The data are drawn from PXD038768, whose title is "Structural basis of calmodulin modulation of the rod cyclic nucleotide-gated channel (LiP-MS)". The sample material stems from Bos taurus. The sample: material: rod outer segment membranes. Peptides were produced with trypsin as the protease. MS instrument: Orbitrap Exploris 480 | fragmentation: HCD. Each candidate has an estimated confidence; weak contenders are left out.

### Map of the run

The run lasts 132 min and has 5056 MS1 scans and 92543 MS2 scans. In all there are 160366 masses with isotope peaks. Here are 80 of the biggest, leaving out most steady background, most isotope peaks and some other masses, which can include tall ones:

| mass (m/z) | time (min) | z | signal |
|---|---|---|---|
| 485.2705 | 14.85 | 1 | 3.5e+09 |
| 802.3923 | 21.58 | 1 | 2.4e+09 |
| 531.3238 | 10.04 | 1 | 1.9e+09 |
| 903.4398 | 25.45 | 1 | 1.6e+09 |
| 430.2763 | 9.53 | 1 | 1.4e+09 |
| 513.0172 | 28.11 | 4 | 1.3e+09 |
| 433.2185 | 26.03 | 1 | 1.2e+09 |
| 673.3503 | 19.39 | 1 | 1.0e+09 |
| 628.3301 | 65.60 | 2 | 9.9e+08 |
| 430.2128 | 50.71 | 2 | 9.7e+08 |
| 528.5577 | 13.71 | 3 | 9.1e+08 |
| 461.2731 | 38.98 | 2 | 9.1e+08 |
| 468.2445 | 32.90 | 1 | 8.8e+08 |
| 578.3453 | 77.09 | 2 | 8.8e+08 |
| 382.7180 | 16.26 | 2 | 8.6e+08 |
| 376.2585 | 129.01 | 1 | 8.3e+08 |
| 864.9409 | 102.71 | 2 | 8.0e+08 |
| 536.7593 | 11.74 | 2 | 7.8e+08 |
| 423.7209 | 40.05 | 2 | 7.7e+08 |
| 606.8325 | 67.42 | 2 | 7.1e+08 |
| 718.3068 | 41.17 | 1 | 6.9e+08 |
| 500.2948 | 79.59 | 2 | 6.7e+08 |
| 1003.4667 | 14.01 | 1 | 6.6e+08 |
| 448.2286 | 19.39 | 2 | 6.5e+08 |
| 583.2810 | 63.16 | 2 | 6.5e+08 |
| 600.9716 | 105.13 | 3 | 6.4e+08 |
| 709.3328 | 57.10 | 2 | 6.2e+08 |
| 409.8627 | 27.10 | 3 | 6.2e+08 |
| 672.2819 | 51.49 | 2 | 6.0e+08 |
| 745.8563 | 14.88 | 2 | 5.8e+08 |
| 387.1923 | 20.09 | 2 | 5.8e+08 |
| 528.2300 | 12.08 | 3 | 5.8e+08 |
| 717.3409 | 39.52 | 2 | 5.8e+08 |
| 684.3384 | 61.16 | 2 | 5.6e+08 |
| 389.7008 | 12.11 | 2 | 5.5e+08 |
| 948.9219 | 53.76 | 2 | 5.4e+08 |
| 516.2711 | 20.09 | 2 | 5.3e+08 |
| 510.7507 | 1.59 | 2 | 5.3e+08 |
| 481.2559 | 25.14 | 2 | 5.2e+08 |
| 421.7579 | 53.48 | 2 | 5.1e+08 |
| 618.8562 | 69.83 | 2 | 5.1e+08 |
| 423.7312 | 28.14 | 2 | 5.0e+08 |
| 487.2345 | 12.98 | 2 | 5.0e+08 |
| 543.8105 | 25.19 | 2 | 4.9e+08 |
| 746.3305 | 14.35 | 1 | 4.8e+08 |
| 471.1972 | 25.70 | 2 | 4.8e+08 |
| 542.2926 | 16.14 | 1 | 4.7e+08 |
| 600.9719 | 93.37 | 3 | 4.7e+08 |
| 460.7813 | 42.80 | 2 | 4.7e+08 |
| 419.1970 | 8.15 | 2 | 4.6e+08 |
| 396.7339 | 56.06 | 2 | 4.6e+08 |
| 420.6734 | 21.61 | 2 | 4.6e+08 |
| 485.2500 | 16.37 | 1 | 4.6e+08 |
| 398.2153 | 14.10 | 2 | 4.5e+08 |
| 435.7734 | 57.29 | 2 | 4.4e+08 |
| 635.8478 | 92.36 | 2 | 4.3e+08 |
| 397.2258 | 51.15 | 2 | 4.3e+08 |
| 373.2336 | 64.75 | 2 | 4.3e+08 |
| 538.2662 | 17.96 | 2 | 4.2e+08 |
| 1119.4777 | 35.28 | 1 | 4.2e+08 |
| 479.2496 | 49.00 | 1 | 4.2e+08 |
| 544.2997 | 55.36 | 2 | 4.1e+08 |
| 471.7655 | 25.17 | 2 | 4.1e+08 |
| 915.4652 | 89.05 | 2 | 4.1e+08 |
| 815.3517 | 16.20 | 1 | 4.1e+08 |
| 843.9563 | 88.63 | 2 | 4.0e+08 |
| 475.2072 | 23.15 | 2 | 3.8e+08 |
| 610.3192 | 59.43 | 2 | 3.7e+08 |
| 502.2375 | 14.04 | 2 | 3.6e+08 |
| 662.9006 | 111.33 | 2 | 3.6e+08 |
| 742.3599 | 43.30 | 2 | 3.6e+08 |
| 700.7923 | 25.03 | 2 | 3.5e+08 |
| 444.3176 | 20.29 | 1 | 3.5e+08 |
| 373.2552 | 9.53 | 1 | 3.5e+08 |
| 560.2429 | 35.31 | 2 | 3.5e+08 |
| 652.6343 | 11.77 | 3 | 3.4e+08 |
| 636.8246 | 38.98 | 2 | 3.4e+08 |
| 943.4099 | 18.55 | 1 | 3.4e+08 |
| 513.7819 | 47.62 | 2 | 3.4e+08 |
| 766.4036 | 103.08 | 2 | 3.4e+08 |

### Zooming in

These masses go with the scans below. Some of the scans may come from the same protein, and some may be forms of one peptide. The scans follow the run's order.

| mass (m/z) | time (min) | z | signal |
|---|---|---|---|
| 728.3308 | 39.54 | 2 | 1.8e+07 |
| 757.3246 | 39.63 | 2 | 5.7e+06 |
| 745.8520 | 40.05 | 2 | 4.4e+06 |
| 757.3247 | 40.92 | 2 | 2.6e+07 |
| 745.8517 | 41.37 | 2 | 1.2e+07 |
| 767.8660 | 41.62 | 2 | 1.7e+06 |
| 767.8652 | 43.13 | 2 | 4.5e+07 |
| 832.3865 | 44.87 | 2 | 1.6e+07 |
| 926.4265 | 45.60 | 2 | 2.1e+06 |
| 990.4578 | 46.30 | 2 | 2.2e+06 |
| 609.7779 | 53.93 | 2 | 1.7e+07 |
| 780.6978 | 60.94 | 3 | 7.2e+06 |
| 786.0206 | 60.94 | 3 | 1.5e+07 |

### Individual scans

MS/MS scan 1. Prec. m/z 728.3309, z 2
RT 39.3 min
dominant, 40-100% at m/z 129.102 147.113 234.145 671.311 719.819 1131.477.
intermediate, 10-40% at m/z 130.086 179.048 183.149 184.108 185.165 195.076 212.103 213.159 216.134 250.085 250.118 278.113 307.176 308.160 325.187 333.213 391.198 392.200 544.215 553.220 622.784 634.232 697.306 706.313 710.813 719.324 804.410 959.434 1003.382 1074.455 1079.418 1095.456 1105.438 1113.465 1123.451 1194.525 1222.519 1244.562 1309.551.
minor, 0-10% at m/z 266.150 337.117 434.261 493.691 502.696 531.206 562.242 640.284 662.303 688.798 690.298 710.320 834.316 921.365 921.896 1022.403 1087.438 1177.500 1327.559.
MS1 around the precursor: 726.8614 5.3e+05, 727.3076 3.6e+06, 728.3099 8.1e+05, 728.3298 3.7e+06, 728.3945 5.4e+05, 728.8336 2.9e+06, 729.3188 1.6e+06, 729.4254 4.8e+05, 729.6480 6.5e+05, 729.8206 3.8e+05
Matched peaks:
ion	m/z
y1-H2O	129.10
y1-NH3	130.09
y1	147.11
a2	184.11
b2-NH3	195.08
b2	212.10
y2-H2O	216.13
y2	234.15
b3-H2O	307.18
b3-NH3	308.16
b3	325.19
y3	333.21
y4	434.26
y12 2+	622.78
y13-H2O 2+	662.30
y13 2+	671.31
precursor-H2O 2+	719.32
precursor-NH3 2+	719.82
y8-H2O	804.41
b8	834.32
y9	959.43
b10	1022.40
y10	1074.46
a11	1095.46
b11-H2O	1105.44
y11-H2O	1113.47
b11	1123.45
y11	1131.48
a12	1194.53
b12	1222.52
y12	1244.56
b13	1309.55
Peptide: NPLGDDEASTTVSK and a sodium ion in place of a proton (+21.982 Da), position not fixed by the fragments (90%)

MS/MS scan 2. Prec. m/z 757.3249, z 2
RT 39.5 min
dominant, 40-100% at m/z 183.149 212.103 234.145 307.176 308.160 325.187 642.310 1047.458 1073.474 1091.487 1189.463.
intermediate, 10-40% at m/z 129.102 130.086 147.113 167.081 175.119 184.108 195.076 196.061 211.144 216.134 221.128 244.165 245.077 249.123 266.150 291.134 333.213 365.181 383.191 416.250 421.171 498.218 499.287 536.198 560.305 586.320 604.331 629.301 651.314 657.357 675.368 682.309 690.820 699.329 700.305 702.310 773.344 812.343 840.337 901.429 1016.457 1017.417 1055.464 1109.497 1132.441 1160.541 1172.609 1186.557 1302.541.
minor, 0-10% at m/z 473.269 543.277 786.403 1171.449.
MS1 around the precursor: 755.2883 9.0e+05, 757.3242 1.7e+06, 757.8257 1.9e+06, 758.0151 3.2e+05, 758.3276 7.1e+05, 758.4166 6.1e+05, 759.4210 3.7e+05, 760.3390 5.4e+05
Against scan 1, this peptide measures about 57.99 Da heavier. Recurring here: that scan's b2, b3, y1, y2 and y3. Shifted by that mass, divided by the ion's charge: scan 1's y9 to 1017.42, y10 to 1132.44, y11 to 1189.46, y12 to 1302.54, y13 2+ to 700.31.
Matched peaks:
ion	m/z
y1-H2O	129.10
y1-NH3	130.09
y1	147.11
internal PL-CO	183.15
a2	184.11
b2-NH3	195.08
internal PL	211.14
b2	212.10
y2-H2O	216.13
y2	234.15
internal DE	245.08
b3-H2O	307.18
b3-NH3	308.16
b3	325.19
y3	333.21
b4-NH3	365.18
internal PLGD	383.19
y4-H3PO4	416.25
internal PLGDD	498.22
y6-H3PO4	604.33
y13-H3PO4 2+	651.31
y7-H3PO4	675.37
y13 2+	700.31
y6	702.31
y7	773.34
b8	812.34
y9	1017.42
y11-H3PO4	1091.49
y10	1132.44
y11-H2O	1171.45
y11	1189.46
y12	1302.54
Peptide: NPLGDDEASTT[Phospho]VSK (75%) or NPLGDDEAS[Phospho]TTVSK (15%) or NPLGDDEAST[Phospho]TVSK (5%)
Localization is not certain.

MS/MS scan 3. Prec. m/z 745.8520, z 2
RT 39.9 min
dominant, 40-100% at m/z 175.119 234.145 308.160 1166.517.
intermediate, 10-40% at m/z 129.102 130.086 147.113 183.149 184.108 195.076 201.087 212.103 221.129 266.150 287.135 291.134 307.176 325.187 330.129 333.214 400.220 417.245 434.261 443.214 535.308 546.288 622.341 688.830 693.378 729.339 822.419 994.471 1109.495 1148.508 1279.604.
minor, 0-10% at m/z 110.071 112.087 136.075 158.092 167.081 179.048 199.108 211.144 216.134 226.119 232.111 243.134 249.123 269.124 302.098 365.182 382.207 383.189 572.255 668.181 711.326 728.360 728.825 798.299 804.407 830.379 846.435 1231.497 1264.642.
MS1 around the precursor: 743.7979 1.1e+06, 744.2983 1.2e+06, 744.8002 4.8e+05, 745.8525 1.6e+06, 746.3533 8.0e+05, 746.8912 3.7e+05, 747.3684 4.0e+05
Against scan 1, the neutral mass is about 35.04 Da heavier. Shared peaks include that scan's b2, b3, y1, y2, y3 and y4. Moved by the same mass, divided by the ion's charge: scan 1's y9 to 994.47, y10 to 1109.50, y11 to 1166.52, y12 to 1279.60, y13 2+ to 688.83.
Matched peaks:
ion	m/z
y1-H2O	129.10
y1-NH3	130.09
y1	147.11
internal PL-CO	183.15
a2	184.11
b2-NH3	195.08
internal EA	201.09
internal PL	211.14
b2	212.10
y2-H2O	216.13
y2	234.15
internal D[Carbamidomethyl]E	302.10
b3-H2O	307.18
b3-NH3	308.16
b3	325.19
y3	333.21
b4-NH3	365.18
b4	382.21
y4	434.26
y5	535.31
y6	622.34
y13 2+	688.83
y7	693.38
y8-H2O	804.41
y8	822.42
y9	994.47
y10	1109.50
y11-H2O	1148.51
y11	1166.52
y12	1279.60
Peptide: NPLGDD[Carbamidomethyl]EASTTVSK (85%)

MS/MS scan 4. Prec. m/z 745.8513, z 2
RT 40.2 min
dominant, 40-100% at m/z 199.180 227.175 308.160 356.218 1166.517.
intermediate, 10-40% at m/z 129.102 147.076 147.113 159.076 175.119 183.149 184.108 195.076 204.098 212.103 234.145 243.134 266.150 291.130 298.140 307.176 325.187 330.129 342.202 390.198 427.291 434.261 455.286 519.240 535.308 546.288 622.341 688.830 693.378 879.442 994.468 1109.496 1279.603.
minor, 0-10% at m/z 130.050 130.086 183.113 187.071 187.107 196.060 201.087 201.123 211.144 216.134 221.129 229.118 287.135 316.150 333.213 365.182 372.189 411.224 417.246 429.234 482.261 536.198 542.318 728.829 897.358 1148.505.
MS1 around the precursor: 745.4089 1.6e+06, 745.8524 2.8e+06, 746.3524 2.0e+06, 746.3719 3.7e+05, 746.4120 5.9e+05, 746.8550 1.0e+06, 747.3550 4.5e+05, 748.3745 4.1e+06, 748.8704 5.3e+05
Same precursor as scan 3 and at about the same time. A modification may sit on another residue here, which would move the fragments between the two sites. The peaks in common include scan 3's y5, y6, y7, y9, y10, y11, y12 and y13 2+.
Matched peaks:
ion	m/z
y1-H2O	129.10
y1-NH3	130.09
y1	147.11
internal AS	159.08
internal TV-H2O	183.11
internal PL-CO	183.15
a2	184.11
internal VS	187.11
b2-NH3	195.08
internal TV	201.12
internal PL	211.14
b2	212.10
y2-H2O	216.13
y2	234.15
b3-H2O	307.18
b3-NH3	308.16
b3	325.19
y3	333.21
b4-NH3	365.18
y4	434.26
y5	535.31
y6	622.34
y13 2+	688.83
y7	693.38
y8	879.44
y9	994.47
y10	1109.50
y11-H2O	1148.51
y11	1166.52
y12	1279.60
Peptide: NPLGDDE[Carbamidomethyl]ASTTVSK (85%)

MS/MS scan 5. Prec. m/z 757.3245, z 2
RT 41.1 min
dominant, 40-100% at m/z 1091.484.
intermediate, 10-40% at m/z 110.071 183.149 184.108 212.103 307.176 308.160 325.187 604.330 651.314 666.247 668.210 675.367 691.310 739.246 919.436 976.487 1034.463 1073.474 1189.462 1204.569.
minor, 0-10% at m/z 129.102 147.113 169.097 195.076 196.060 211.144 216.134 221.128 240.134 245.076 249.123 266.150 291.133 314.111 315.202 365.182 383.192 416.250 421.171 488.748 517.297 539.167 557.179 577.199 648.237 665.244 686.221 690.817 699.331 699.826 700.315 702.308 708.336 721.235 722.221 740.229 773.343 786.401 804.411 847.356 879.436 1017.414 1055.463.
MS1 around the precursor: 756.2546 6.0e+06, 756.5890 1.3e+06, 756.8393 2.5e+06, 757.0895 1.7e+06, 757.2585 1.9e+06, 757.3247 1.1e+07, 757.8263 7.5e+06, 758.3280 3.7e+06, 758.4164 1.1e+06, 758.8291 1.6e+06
Relative to scan 3, this peptide measures about 22.94 Da heavier. Recurring here: scan 3's b2, b3 and y1. Moved by the same mass: scan 3's y9 to 1017.41, y11 to 1189.46.
Matched peaks:
ion	m/z
y1-H2O	129.10
y1	147.11
internal PL-CO	183.15
a2	184.11
b2-NH3	195.08
internal PL	211.14
b2	212.10
y2-H3PO4	216.13
internal DE	245.08
b3-H2O	307.18
b3-NH3	308.16
y2	314.11
y3-H3PO4	315.20
b3	325.19
b4-NH3	365.18
internal PLGD	383.19
y4-H3PO4	416.25
y5-H3PO4	517.30
y6-H3PO4	604.33
y13-H3PO4 2+	651.31
y7-H3PO4	675.37
y6	702.31
precursor-H3PO4 2+	708.34
y7	773.34
y8-H3PO4	804.41
y9-H3PO4	919.44
y9	1017.41
y10-H3PO4	1034.46
y11-H3PO4	1091.48
y11	1189.46
y12-H3PO4	1204.57
Peptide: NPLGDDEASTTVS[Phospho]K (99%)

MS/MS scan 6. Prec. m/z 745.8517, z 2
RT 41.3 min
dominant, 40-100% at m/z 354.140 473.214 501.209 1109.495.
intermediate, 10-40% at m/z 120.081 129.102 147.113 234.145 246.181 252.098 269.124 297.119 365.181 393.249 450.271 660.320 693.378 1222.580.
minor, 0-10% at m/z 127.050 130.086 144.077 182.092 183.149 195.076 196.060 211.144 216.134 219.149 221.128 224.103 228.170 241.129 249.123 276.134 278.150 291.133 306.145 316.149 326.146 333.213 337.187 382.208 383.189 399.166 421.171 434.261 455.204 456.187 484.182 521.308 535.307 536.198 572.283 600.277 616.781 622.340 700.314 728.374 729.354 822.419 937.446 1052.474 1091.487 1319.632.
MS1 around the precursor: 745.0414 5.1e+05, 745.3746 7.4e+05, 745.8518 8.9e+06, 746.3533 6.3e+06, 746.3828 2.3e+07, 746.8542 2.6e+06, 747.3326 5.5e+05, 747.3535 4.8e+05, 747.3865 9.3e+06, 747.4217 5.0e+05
The same precursor as scan 3. A modification may sit on another residue here, which would move the fragments between the two sites. Recurring here: scan 3's y1, y2, y3, y4, y5, y6, y7 and y8.
Matched peaks:
ion	m/z
y1-H2O	129.10
y1-NH3	130.09
a1	144.08
y1	147.11
y2-H2O	216.13
y2	234.15
a2	241.13
b2-NH3	252.10
b2	269.12
y3	333.21
b3-NH3	365.18
b3	382.21
internal PLGD	383.19
y4	434.26
y5	535.31
y6	622.34
y13 2+	660.32
y7	693.38
y8	822.42
y9	937.45
y10	1052.47
y11-H2O	1091.49
y11	1109.50
y12	1222.58
y13	1319.63
Peptide: [Carbamidomethyl]-NPLGDDEASTTVSK (55%)

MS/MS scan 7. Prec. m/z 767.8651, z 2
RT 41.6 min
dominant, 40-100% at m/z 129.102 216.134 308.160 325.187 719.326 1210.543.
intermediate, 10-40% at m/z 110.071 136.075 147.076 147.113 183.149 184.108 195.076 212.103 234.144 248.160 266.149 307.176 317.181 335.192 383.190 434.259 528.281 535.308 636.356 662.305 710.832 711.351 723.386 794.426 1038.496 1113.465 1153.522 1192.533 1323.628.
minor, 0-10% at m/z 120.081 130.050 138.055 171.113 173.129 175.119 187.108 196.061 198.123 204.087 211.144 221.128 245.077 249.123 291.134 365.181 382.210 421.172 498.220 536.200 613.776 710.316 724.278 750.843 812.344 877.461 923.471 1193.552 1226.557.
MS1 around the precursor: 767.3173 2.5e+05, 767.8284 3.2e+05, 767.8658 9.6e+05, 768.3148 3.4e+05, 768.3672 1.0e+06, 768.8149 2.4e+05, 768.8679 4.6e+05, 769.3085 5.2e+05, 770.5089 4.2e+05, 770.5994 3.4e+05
Relative to scan 3, the neutral mass is about 44.03 Da heavier. Shared peaks include scan 3's b2, b3 and b4. Shifted by that mass: scan 3's y9 to 1038.50 (y10 here), y10 to 1153.52 (y11 here), y11 to 1210.54 (y12 here), y12 to 1323.63 (y13 here).
Matched peaks:
ion	m/z
internal LG	171.11
internal PL-CO	183.15
a2	184.11
internal VS	187.11
b2-NH3	195.08
internal SK-H2O	198.12
internal PL	211.14
b2	212.10
internal SK	216.13
internal DE	245.08
y2	248.16
b3-H2O	307.18
b3-NH3	308.16
y3-H2O	317.18
b3	325.19
y3	335.19
b4-NH3	365.18
b4	382.21
internal PLGD	383.19
y4	434.26
internal PLGDD	498.22
y5	535.31
y6	636.36
y7	723.39
b7-NH3	724.28
y8	794.43
b8	812.34
y9	923.47
y10	1038.50
y11	1153.52
y12-H2O	1192.53
y12	1210.54
y13	1323.63
Peptide: NPLGDDEASTTVSKT (99%)

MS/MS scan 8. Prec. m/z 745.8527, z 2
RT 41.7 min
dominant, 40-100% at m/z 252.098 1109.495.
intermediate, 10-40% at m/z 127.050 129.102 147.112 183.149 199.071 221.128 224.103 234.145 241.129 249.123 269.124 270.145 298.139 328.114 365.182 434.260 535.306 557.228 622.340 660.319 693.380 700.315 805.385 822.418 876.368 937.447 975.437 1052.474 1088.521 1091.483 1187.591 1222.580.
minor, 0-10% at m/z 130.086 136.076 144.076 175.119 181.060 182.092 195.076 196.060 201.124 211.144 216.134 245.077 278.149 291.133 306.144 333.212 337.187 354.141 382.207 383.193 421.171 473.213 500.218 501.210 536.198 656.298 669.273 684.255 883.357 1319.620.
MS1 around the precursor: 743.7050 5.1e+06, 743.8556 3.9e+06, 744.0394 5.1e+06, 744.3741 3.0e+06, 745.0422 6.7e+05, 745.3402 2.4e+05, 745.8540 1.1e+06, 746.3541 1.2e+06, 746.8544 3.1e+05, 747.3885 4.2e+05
The same precursor as scan 3, but 2 min later. A modification may sit on another residue here, which would move the fragments between the two sites. Shared peaks include scan 3's y1, y2, y3, y4, y5, y6, y7 and y8.
Matched peaks:
ion	m/z
y1-H2O	129.10
y1-NH3	130.09
a1	144.08
y1	147.11
internal PL-CO	183.15
internal TV	201.12
internal PL	211.14
y2-H2O	216.13
y2	234.15
a2	241.13
internal DE	245.08
b2-NH3	252.10
b2	269.12
y3	333.21
b3-NH3	365.18
b3	382.21
internal PLGD	383.19
y4	434.26
y5	535.31
y6	622.34
y13 2+	660.32
y7	693.38
y8-NH3	805.39
y8	822.42
y9	937.45
y10	1052.47
y11-H2O	1091.48
y11	1109.50
y12	1222.58
y13	1319.62
Peptide: [Carbamidomethyl]-NPLGDDEASTTVSK (75%)

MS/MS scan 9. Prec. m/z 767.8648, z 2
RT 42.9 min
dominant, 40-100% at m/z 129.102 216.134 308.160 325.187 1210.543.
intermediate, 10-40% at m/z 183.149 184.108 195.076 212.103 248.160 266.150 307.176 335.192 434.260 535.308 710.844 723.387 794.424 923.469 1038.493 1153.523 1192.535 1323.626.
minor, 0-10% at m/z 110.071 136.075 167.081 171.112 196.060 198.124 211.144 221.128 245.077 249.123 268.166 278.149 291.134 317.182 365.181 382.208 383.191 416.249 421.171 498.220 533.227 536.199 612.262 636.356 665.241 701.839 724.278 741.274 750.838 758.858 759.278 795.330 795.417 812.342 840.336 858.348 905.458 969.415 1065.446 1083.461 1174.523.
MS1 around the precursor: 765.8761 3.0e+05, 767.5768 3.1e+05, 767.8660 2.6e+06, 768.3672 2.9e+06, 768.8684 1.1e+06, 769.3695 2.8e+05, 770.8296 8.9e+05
Same precursor as scan 7. The peaks in common include that scan's y6, y7, y8, y9, y10, y11, y12 and y13.
Matched peaks:
ion	m/z
internal LG	171.11
internal PL-CO	183.15
a2	184.11
b2-NH3	195.08
internal SK-H2O	198.12
internal PL	211.14
b2	212.10
internal SK	216.13
internal DE	245.08
y2	248.16
internal PLG	268.17
b3-H2O	307.18
b3-NH3	308.16
y3-H2O	317.18
b3	325.19
y3	335.19
b4-NH3	365.18
b4	382.21
internal PLGD	383.19
y4-H2O	416.25
y4	434.26
internal PLGDD	498.22
y5	535.31
b6	612.26
y6	636.36
y14-H2O 2+	701.84
y14 2+	710.84
y7	723.39
b7-NH3	724.28
precursor-H2O 2+	758.86
y8	794.42
b8	812.34
y9-H2O	905.46
y9	923.47
y10	1038.49
b11-H2O	1083.46
y11	1153.52
y12-H2O	1192.54
y12	1210.54
y13	1323.63
Peptide: NPLGDDEASTTVSKT (99%)

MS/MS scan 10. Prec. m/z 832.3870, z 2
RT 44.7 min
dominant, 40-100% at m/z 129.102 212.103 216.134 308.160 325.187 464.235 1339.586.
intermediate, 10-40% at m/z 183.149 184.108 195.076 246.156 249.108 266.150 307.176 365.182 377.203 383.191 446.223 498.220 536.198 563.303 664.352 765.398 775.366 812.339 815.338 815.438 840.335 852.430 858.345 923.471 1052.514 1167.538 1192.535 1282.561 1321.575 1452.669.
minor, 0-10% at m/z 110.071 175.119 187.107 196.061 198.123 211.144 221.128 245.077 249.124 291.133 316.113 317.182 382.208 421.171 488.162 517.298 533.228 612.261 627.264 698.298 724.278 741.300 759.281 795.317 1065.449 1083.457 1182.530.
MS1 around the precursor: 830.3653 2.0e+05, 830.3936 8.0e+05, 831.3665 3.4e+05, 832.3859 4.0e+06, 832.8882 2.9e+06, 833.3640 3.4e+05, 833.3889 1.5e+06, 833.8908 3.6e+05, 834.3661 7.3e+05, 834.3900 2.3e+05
Against scan 7, the neutral mass is about 129.04 Da heavier. Shared peaks include that scan's b2, b3, b4 and b8. Moved by the same mass: that scan's y2 to 377.20 (y3 here), y3 to 464.24 (y4 here), y4 to 563.30 (y5 here), y5 to 664.35 (y6 here), y6 to 765.40 (y7 here).
Matched peaks:
ion	m/z
internal PL-CO	183.15
a2	184.11
internal VS	187.11
b2-NH3	195.08
internal SK-H2O	198.12
internal PL	211.14
b2	212.10
internal SK	216.13
internal DE	245.08
y2	249.11
b3-H2O	307.18
b3-NH3	308.16
internal DEA	316.11
internal SKT	317.18
b3	325.19
b4-NH3	365.18
y3	377.20
b4	382.21
internal PLGD	383.19
y4-H2O	446.22
y4	464.24
internal PLGDD	498.22
y5	563.30
b6	612.26
internal PLGDDE	627.26
y6	664.35
b7-NH3	724.28
b7	741.30
y7	765.40
y15 2+	775.37
b8-NH3	795.32
b8	812.34
y8	852.43
y9	923.47
y10	1052.51
b11-H2O	1083.46
y11	1167.54
b12-H2O	1182.53
y12	1282.56
y13-H2O	1321.58
y13	1339.59
y14	1452.67
Peptide: NPLGDDEASTTVSKTE (99%)

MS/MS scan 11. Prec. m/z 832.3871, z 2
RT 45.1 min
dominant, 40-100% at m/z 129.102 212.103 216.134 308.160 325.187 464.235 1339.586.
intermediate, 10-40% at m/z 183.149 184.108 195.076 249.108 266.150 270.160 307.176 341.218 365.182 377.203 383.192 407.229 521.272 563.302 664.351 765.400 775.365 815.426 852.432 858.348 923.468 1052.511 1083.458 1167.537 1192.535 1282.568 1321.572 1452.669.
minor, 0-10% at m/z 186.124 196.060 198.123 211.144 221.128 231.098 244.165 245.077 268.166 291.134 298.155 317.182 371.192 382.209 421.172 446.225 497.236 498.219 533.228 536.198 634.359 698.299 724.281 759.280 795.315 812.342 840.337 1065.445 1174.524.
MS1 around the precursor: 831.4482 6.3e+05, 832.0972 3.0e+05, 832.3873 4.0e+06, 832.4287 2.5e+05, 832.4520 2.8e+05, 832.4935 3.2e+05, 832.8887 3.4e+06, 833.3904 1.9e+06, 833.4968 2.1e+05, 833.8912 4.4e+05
The same precursor as scan 10 and at about the same time. Shared peaks include scan 10's y8, y9, y10, y11, y12, y13, y14 and y15 2+.
Matched peaks:
ion	m/z
internal PL-CO	183.15
a2	184.11
b2-NH3	195.08
internal SK-H2O	198.12
internal PL	211.14
b2	212.10
internal SK	216.13
y2-H2O	231.10
internal DE	245.08
y2	249.11
internal PLG	268.17
b3-H2O	307.18
b3-NH3	308.16
internal SKT	317.18
b3	325.19
b4-NH3	365.18
y3	377.20
b4	382.21
internal PLGD	383.19
y4-H2O	446.23
y4	464.24
b5	497.24
internal PLGDD	498.22
y5	563.30
y6	664.35
b7-NH3	724.28
y7	765.40
y15 2+	775.37
b8-NH3	795.32
b8	812.34
y8	852.43
y9	923.47
y10	1052.51
b11-H2O	1083.46
y11	1167.54
y12	1282.57
y13-H2O	1321.57
y13	1339.59
y14	1452.67
Peptide: NPLGDDEASTTVSKTE (99%)

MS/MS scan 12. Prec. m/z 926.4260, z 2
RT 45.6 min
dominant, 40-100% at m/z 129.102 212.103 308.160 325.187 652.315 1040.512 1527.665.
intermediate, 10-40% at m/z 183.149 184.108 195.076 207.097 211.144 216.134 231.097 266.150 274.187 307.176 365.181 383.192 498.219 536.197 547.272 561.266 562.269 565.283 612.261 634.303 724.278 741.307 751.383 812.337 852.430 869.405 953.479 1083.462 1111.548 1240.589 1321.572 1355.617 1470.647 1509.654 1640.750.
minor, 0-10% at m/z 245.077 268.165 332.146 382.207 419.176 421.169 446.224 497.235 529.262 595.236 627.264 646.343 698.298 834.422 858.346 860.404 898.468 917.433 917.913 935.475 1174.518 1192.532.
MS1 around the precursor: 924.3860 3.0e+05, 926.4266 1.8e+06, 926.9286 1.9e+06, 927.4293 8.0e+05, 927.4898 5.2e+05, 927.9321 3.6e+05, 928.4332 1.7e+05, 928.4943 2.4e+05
Relative to scan 11, this peptide measures about 188.08 Da heavier. The peaks in common include scan 11's b2, b3, b4, b5 and b8. Moved by the same mass: that scan's y3 to 565.28 (y5 here), y4 to 652.32 (y6 here), y5 to 751.38 (y7 here), y6 to 852.43 (y8 here), y7 to 953.48 (y9 here).
Matched peaks:
ion	m/z
internal PL-CO	183.15
a2	184.11
b2-NH3	195.08
y2	207.10
internal PL	211.14
b2	212.10
internal SK	216.13
internal TE	231.10
internal DE	245.08
internal PLG	268.17
b3-H2O	307.18
b3-NH3	308.16
b3	325.19
internal TET	332.15
b4-NH3	365.18
b4	382.21
internal PLGD	383.19
y4-H2O	419.18
internal SKTE	446.22
b5	497.24
internal PLGDD	498.22
y5-H2O	547.27
y5	565.28
b6-NH3	595.24
b6	612.26
internal PLGDDE	627.26
y6-H2O	634.30
y6	652.32
b7-NH3	724.28
b7	741.31
y7	751.38
b8	812.34
y8-H2O	834.42
y8	852.43
y17-H2O 2+	860.40
y17 2+	869.41
precursor-NH3 2+	917.91
y9-H2O	935.48
y9	953.48
y10	1040.51
b11-H2O	1083.46
y11	1111.55
y12	1240.59
y13	1355.62
y14	1470.65
y15-H2O	1509.65
y15	1527.67
y16	1640.75
Peptide: NPLGDDEASTTVSKTETS (99%)

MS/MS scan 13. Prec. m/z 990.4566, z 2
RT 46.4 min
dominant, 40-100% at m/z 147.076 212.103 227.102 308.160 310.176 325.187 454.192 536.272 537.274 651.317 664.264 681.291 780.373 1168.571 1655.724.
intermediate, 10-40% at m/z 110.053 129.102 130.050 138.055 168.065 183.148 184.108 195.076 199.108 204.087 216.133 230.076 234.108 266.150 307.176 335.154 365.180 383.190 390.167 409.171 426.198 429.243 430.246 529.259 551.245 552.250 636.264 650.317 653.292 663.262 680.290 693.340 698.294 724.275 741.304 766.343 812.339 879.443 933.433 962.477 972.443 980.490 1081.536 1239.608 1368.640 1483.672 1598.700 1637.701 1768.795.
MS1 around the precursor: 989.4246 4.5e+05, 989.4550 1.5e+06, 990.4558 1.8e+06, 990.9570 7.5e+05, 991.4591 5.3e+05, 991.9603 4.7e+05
Against scan 12, this peptide measures about 128.06 Da heavier. Shared peaks include that scan's b2, b3, b7 and b8. Moved by the same mass: scan 12's y2 to 335.15 (y3 here), y5 to 693.34 (y6 here), y6 to 780.37 (y7 here), y7 to 879.44 (y8 here), y8 to 980.49 (y9 here).
Matched peaks:
ion	m/z
y1-NH3	130.05
y1	147.08
a2	184.11
b2-NH3	195.08
b2	212.10
internal SK	216.13
y2	234.11
b3-H2O	307.18
b3-NH3	308.16
b3	325.19
y3	335.15
b4-NH3	365.18
internal PLGD	383.19
y6	693.34
b7-NH3	724.28
b7	741.30
y7	780.37
b8	812.34
y8	879.44
y18 2+	933.43
y9-H2O	962.48
y9	980.49
y10	1081.54
y11	1168.57
y12	1239.61
y13	1368.64
y14	1483.67
y15	1598.70
y16-H2O	1637.70
y16	1655.72
y17	1768.80
Peptide: NPLGDDEASTTVSKTETSQ (99%)

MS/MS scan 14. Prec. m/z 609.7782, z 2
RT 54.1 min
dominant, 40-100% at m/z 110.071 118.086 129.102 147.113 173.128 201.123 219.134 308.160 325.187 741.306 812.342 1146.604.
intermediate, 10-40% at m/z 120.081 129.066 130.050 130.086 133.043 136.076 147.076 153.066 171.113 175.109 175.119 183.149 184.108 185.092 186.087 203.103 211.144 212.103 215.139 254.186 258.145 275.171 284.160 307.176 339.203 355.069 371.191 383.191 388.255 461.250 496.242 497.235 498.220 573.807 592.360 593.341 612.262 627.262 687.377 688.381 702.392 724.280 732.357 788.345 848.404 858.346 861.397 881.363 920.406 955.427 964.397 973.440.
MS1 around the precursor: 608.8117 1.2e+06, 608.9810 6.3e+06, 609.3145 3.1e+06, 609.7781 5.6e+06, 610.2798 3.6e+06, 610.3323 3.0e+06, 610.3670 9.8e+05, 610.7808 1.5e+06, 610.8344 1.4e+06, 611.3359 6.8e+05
Compared with scan 9, this peptide measures about 316.17 Da lighter. The peaks in common include scan 9's b2, b3, b6 and b8. Moved by the same mass: scan 9's y4 to 118.09 (y1 here), y5 to 219.13 (y2 here).
Matched peaks:
ion	m/z
y1	118.09
a2	184.11
y2-H2O	201.12
b2	212.10
y2	219.13
b3-H2O	307.18
b3-NH3	308.16
b3	325.19
internal PLGD	383.19
b5	497.24
internal PLGDD	498.22
b6	612.26
internal PLGDDE	627.26
b7-NH3	724.28
b7	741.31
b8	812.34
b9-H2O	881.36
Peptide: NPLGDDEASTTV (99%)

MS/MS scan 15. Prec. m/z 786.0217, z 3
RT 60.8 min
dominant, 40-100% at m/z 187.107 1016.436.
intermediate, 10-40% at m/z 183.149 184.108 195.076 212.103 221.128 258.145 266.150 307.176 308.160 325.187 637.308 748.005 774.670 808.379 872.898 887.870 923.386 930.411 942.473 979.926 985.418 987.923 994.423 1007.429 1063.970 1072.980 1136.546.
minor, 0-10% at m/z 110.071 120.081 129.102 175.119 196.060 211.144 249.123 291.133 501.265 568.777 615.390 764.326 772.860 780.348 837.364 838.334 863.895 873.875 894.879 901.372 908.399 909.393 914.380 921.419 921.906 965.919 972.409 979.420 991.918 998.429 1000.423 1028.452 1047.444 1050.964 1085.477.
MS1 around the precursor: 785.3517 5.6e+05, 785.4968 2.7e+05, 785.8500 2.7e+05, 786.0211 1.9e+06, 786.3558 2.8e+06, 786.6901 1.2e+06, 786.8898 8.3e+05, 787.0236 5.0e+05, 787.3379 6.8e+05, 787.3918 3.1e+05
Matched peaks:
ion	m/z
internal PL-CO	183.15
a2	184.11
y2	187.11
b2-NH3	195.08
internal PL	211.14
b2	212.10
y3	258.15
b3-H2O	307.18
b3-NH3	308.16
b3	325.19
y22 3+	748.01
y15 2+	772.86
precursor-NH3 3+	780.35
y16 2+	808.38
y17-H2O 2+	863.90
y17 2+	872.90
y18-NH3 2+	921.91
y9-H2O	923.39
y18 2+	930.41
y19-NH3 2+	979.42
y19-NH3 2+ isotope	979.93
y19 2+	987.92
b19-NH3 2+	991.92
b10	1000.42
y20-H2O 2+	1007.43
y20 2+	1016.44
y21-H2O 2+	1063.97
y21 2+	1072.98
b21 2+	1085.48
Peptide: NPLGDDEASTTVSKTETSQVAPA + a calcium ion in place of two protons (+37.947 Da) (site open) (40%)

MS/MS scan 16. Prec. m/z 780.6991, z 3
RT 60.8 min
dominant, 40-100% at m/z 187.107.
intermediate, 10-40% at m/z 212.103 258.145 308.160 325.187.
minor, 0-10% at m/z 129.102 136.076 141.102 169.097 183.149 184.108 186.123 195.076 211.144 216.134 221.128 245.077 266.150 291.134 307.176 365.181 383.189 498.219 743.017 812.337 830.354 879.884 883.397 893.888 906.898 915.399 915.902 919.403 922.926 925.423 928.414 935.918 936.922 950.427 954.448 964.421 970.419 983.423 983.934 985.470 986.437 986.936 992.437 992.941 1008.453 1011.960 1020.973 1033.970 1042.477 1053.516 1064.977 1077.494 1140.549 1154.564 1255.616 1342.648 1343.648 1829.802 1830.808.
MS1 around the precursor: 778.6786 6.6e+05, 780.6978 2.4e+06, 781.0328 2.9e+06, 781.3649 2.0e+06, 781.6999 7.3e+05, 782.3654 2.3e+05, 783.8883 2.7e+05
Matched peaks:
ion	m/z
y2-H2O	169.10
internal PL-CO	183.15
a2	184.11
y2	187.11
b2-NH3	195.08
internal PL	211.14
b2	212.10
internal SK	216.13
internal DE	245.08
y3	258.15
b3-H2O	307.18
b3-NH3	308.16
b3	325.19
b4-NH3	365.18
internal PLGD	383.19
internal PLGDD	498.22
b8	812.34
b18-H2O 2+	919.40
y9	925.42
b18 2+	928.41
b19-NH3 2+	983.93
b19 2+	992.44
b19 2+ isotope	992.94
y20 2+	1008.45
y10	1053.52
b21 2+	1077.49
y11	1140.55
Peptide: NPLGDDEASTTVSKTETSQVAPA with a sodium ion in place of a proton (+21.982 Da); the site is not settled (40%)

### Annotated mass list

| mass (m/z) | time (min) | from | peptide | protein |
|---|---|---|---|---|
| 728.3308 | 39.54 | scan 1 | NPLGDDEASTTVSK, carrying a sodium ion in place of a proton (+21.982 Da) at an undetermined site | RHO |
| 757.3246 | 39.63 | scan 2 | NPLGDDEASTT[Phospho]VSK (site uncertain) | RHO |
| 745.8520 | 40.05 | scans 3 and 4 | NPLGDD[Carbamidomethyl]EASTTVSK | RHO |
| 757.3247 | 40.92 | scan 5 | NPLGDDEASTTVS[Phospho]K | RHO |
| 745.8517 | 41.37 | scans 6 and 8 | [Carbamidomethyl]-NPLGDDEASTTVSK (uncertain) | RHO, if the peptide is right |
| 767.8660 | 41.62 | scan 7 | NPLGDDEASTTVSKT | RHO |
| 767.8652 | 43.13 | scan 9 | NPLGDDEASTTVSKT | RHO |
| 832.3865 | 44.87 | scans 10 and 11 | NPLGDDEASTTVSKTE | RHO |
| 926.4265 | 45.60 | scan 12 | NPLGDDEASTTVSKTETS | RHO |
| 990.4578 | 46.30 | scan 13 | NPLGDDEASTTVSKTETSQ | RHO |
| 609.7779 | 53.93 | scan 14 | NPLGDDEASTTV | RHO |
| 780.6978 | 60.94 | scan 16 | NPLGDDEASTTVSKTETSQVAPA + a sodium ion in place of a proton (+21.982 Da) (site open) (only a guess) | RHO, if the peptide is right |
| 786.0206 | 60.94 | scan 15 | NPLGDDEASTTVSKTETSQVAPA with a calcium ion in place of two protons (+37.947 Da) (unlocalised) (only a guess) | RHO, if the peptide is right |

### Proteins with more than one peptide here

- Scans 1, 2, 3, 4, 5, 7, 9, 10, 11, 12, 13 and 14: 6 peptides of Rhodopsin (RHO, P02699). These scans cover residues 326-344 of its 348 residues. Scans 6, 8, 15 and 16 may belong here too.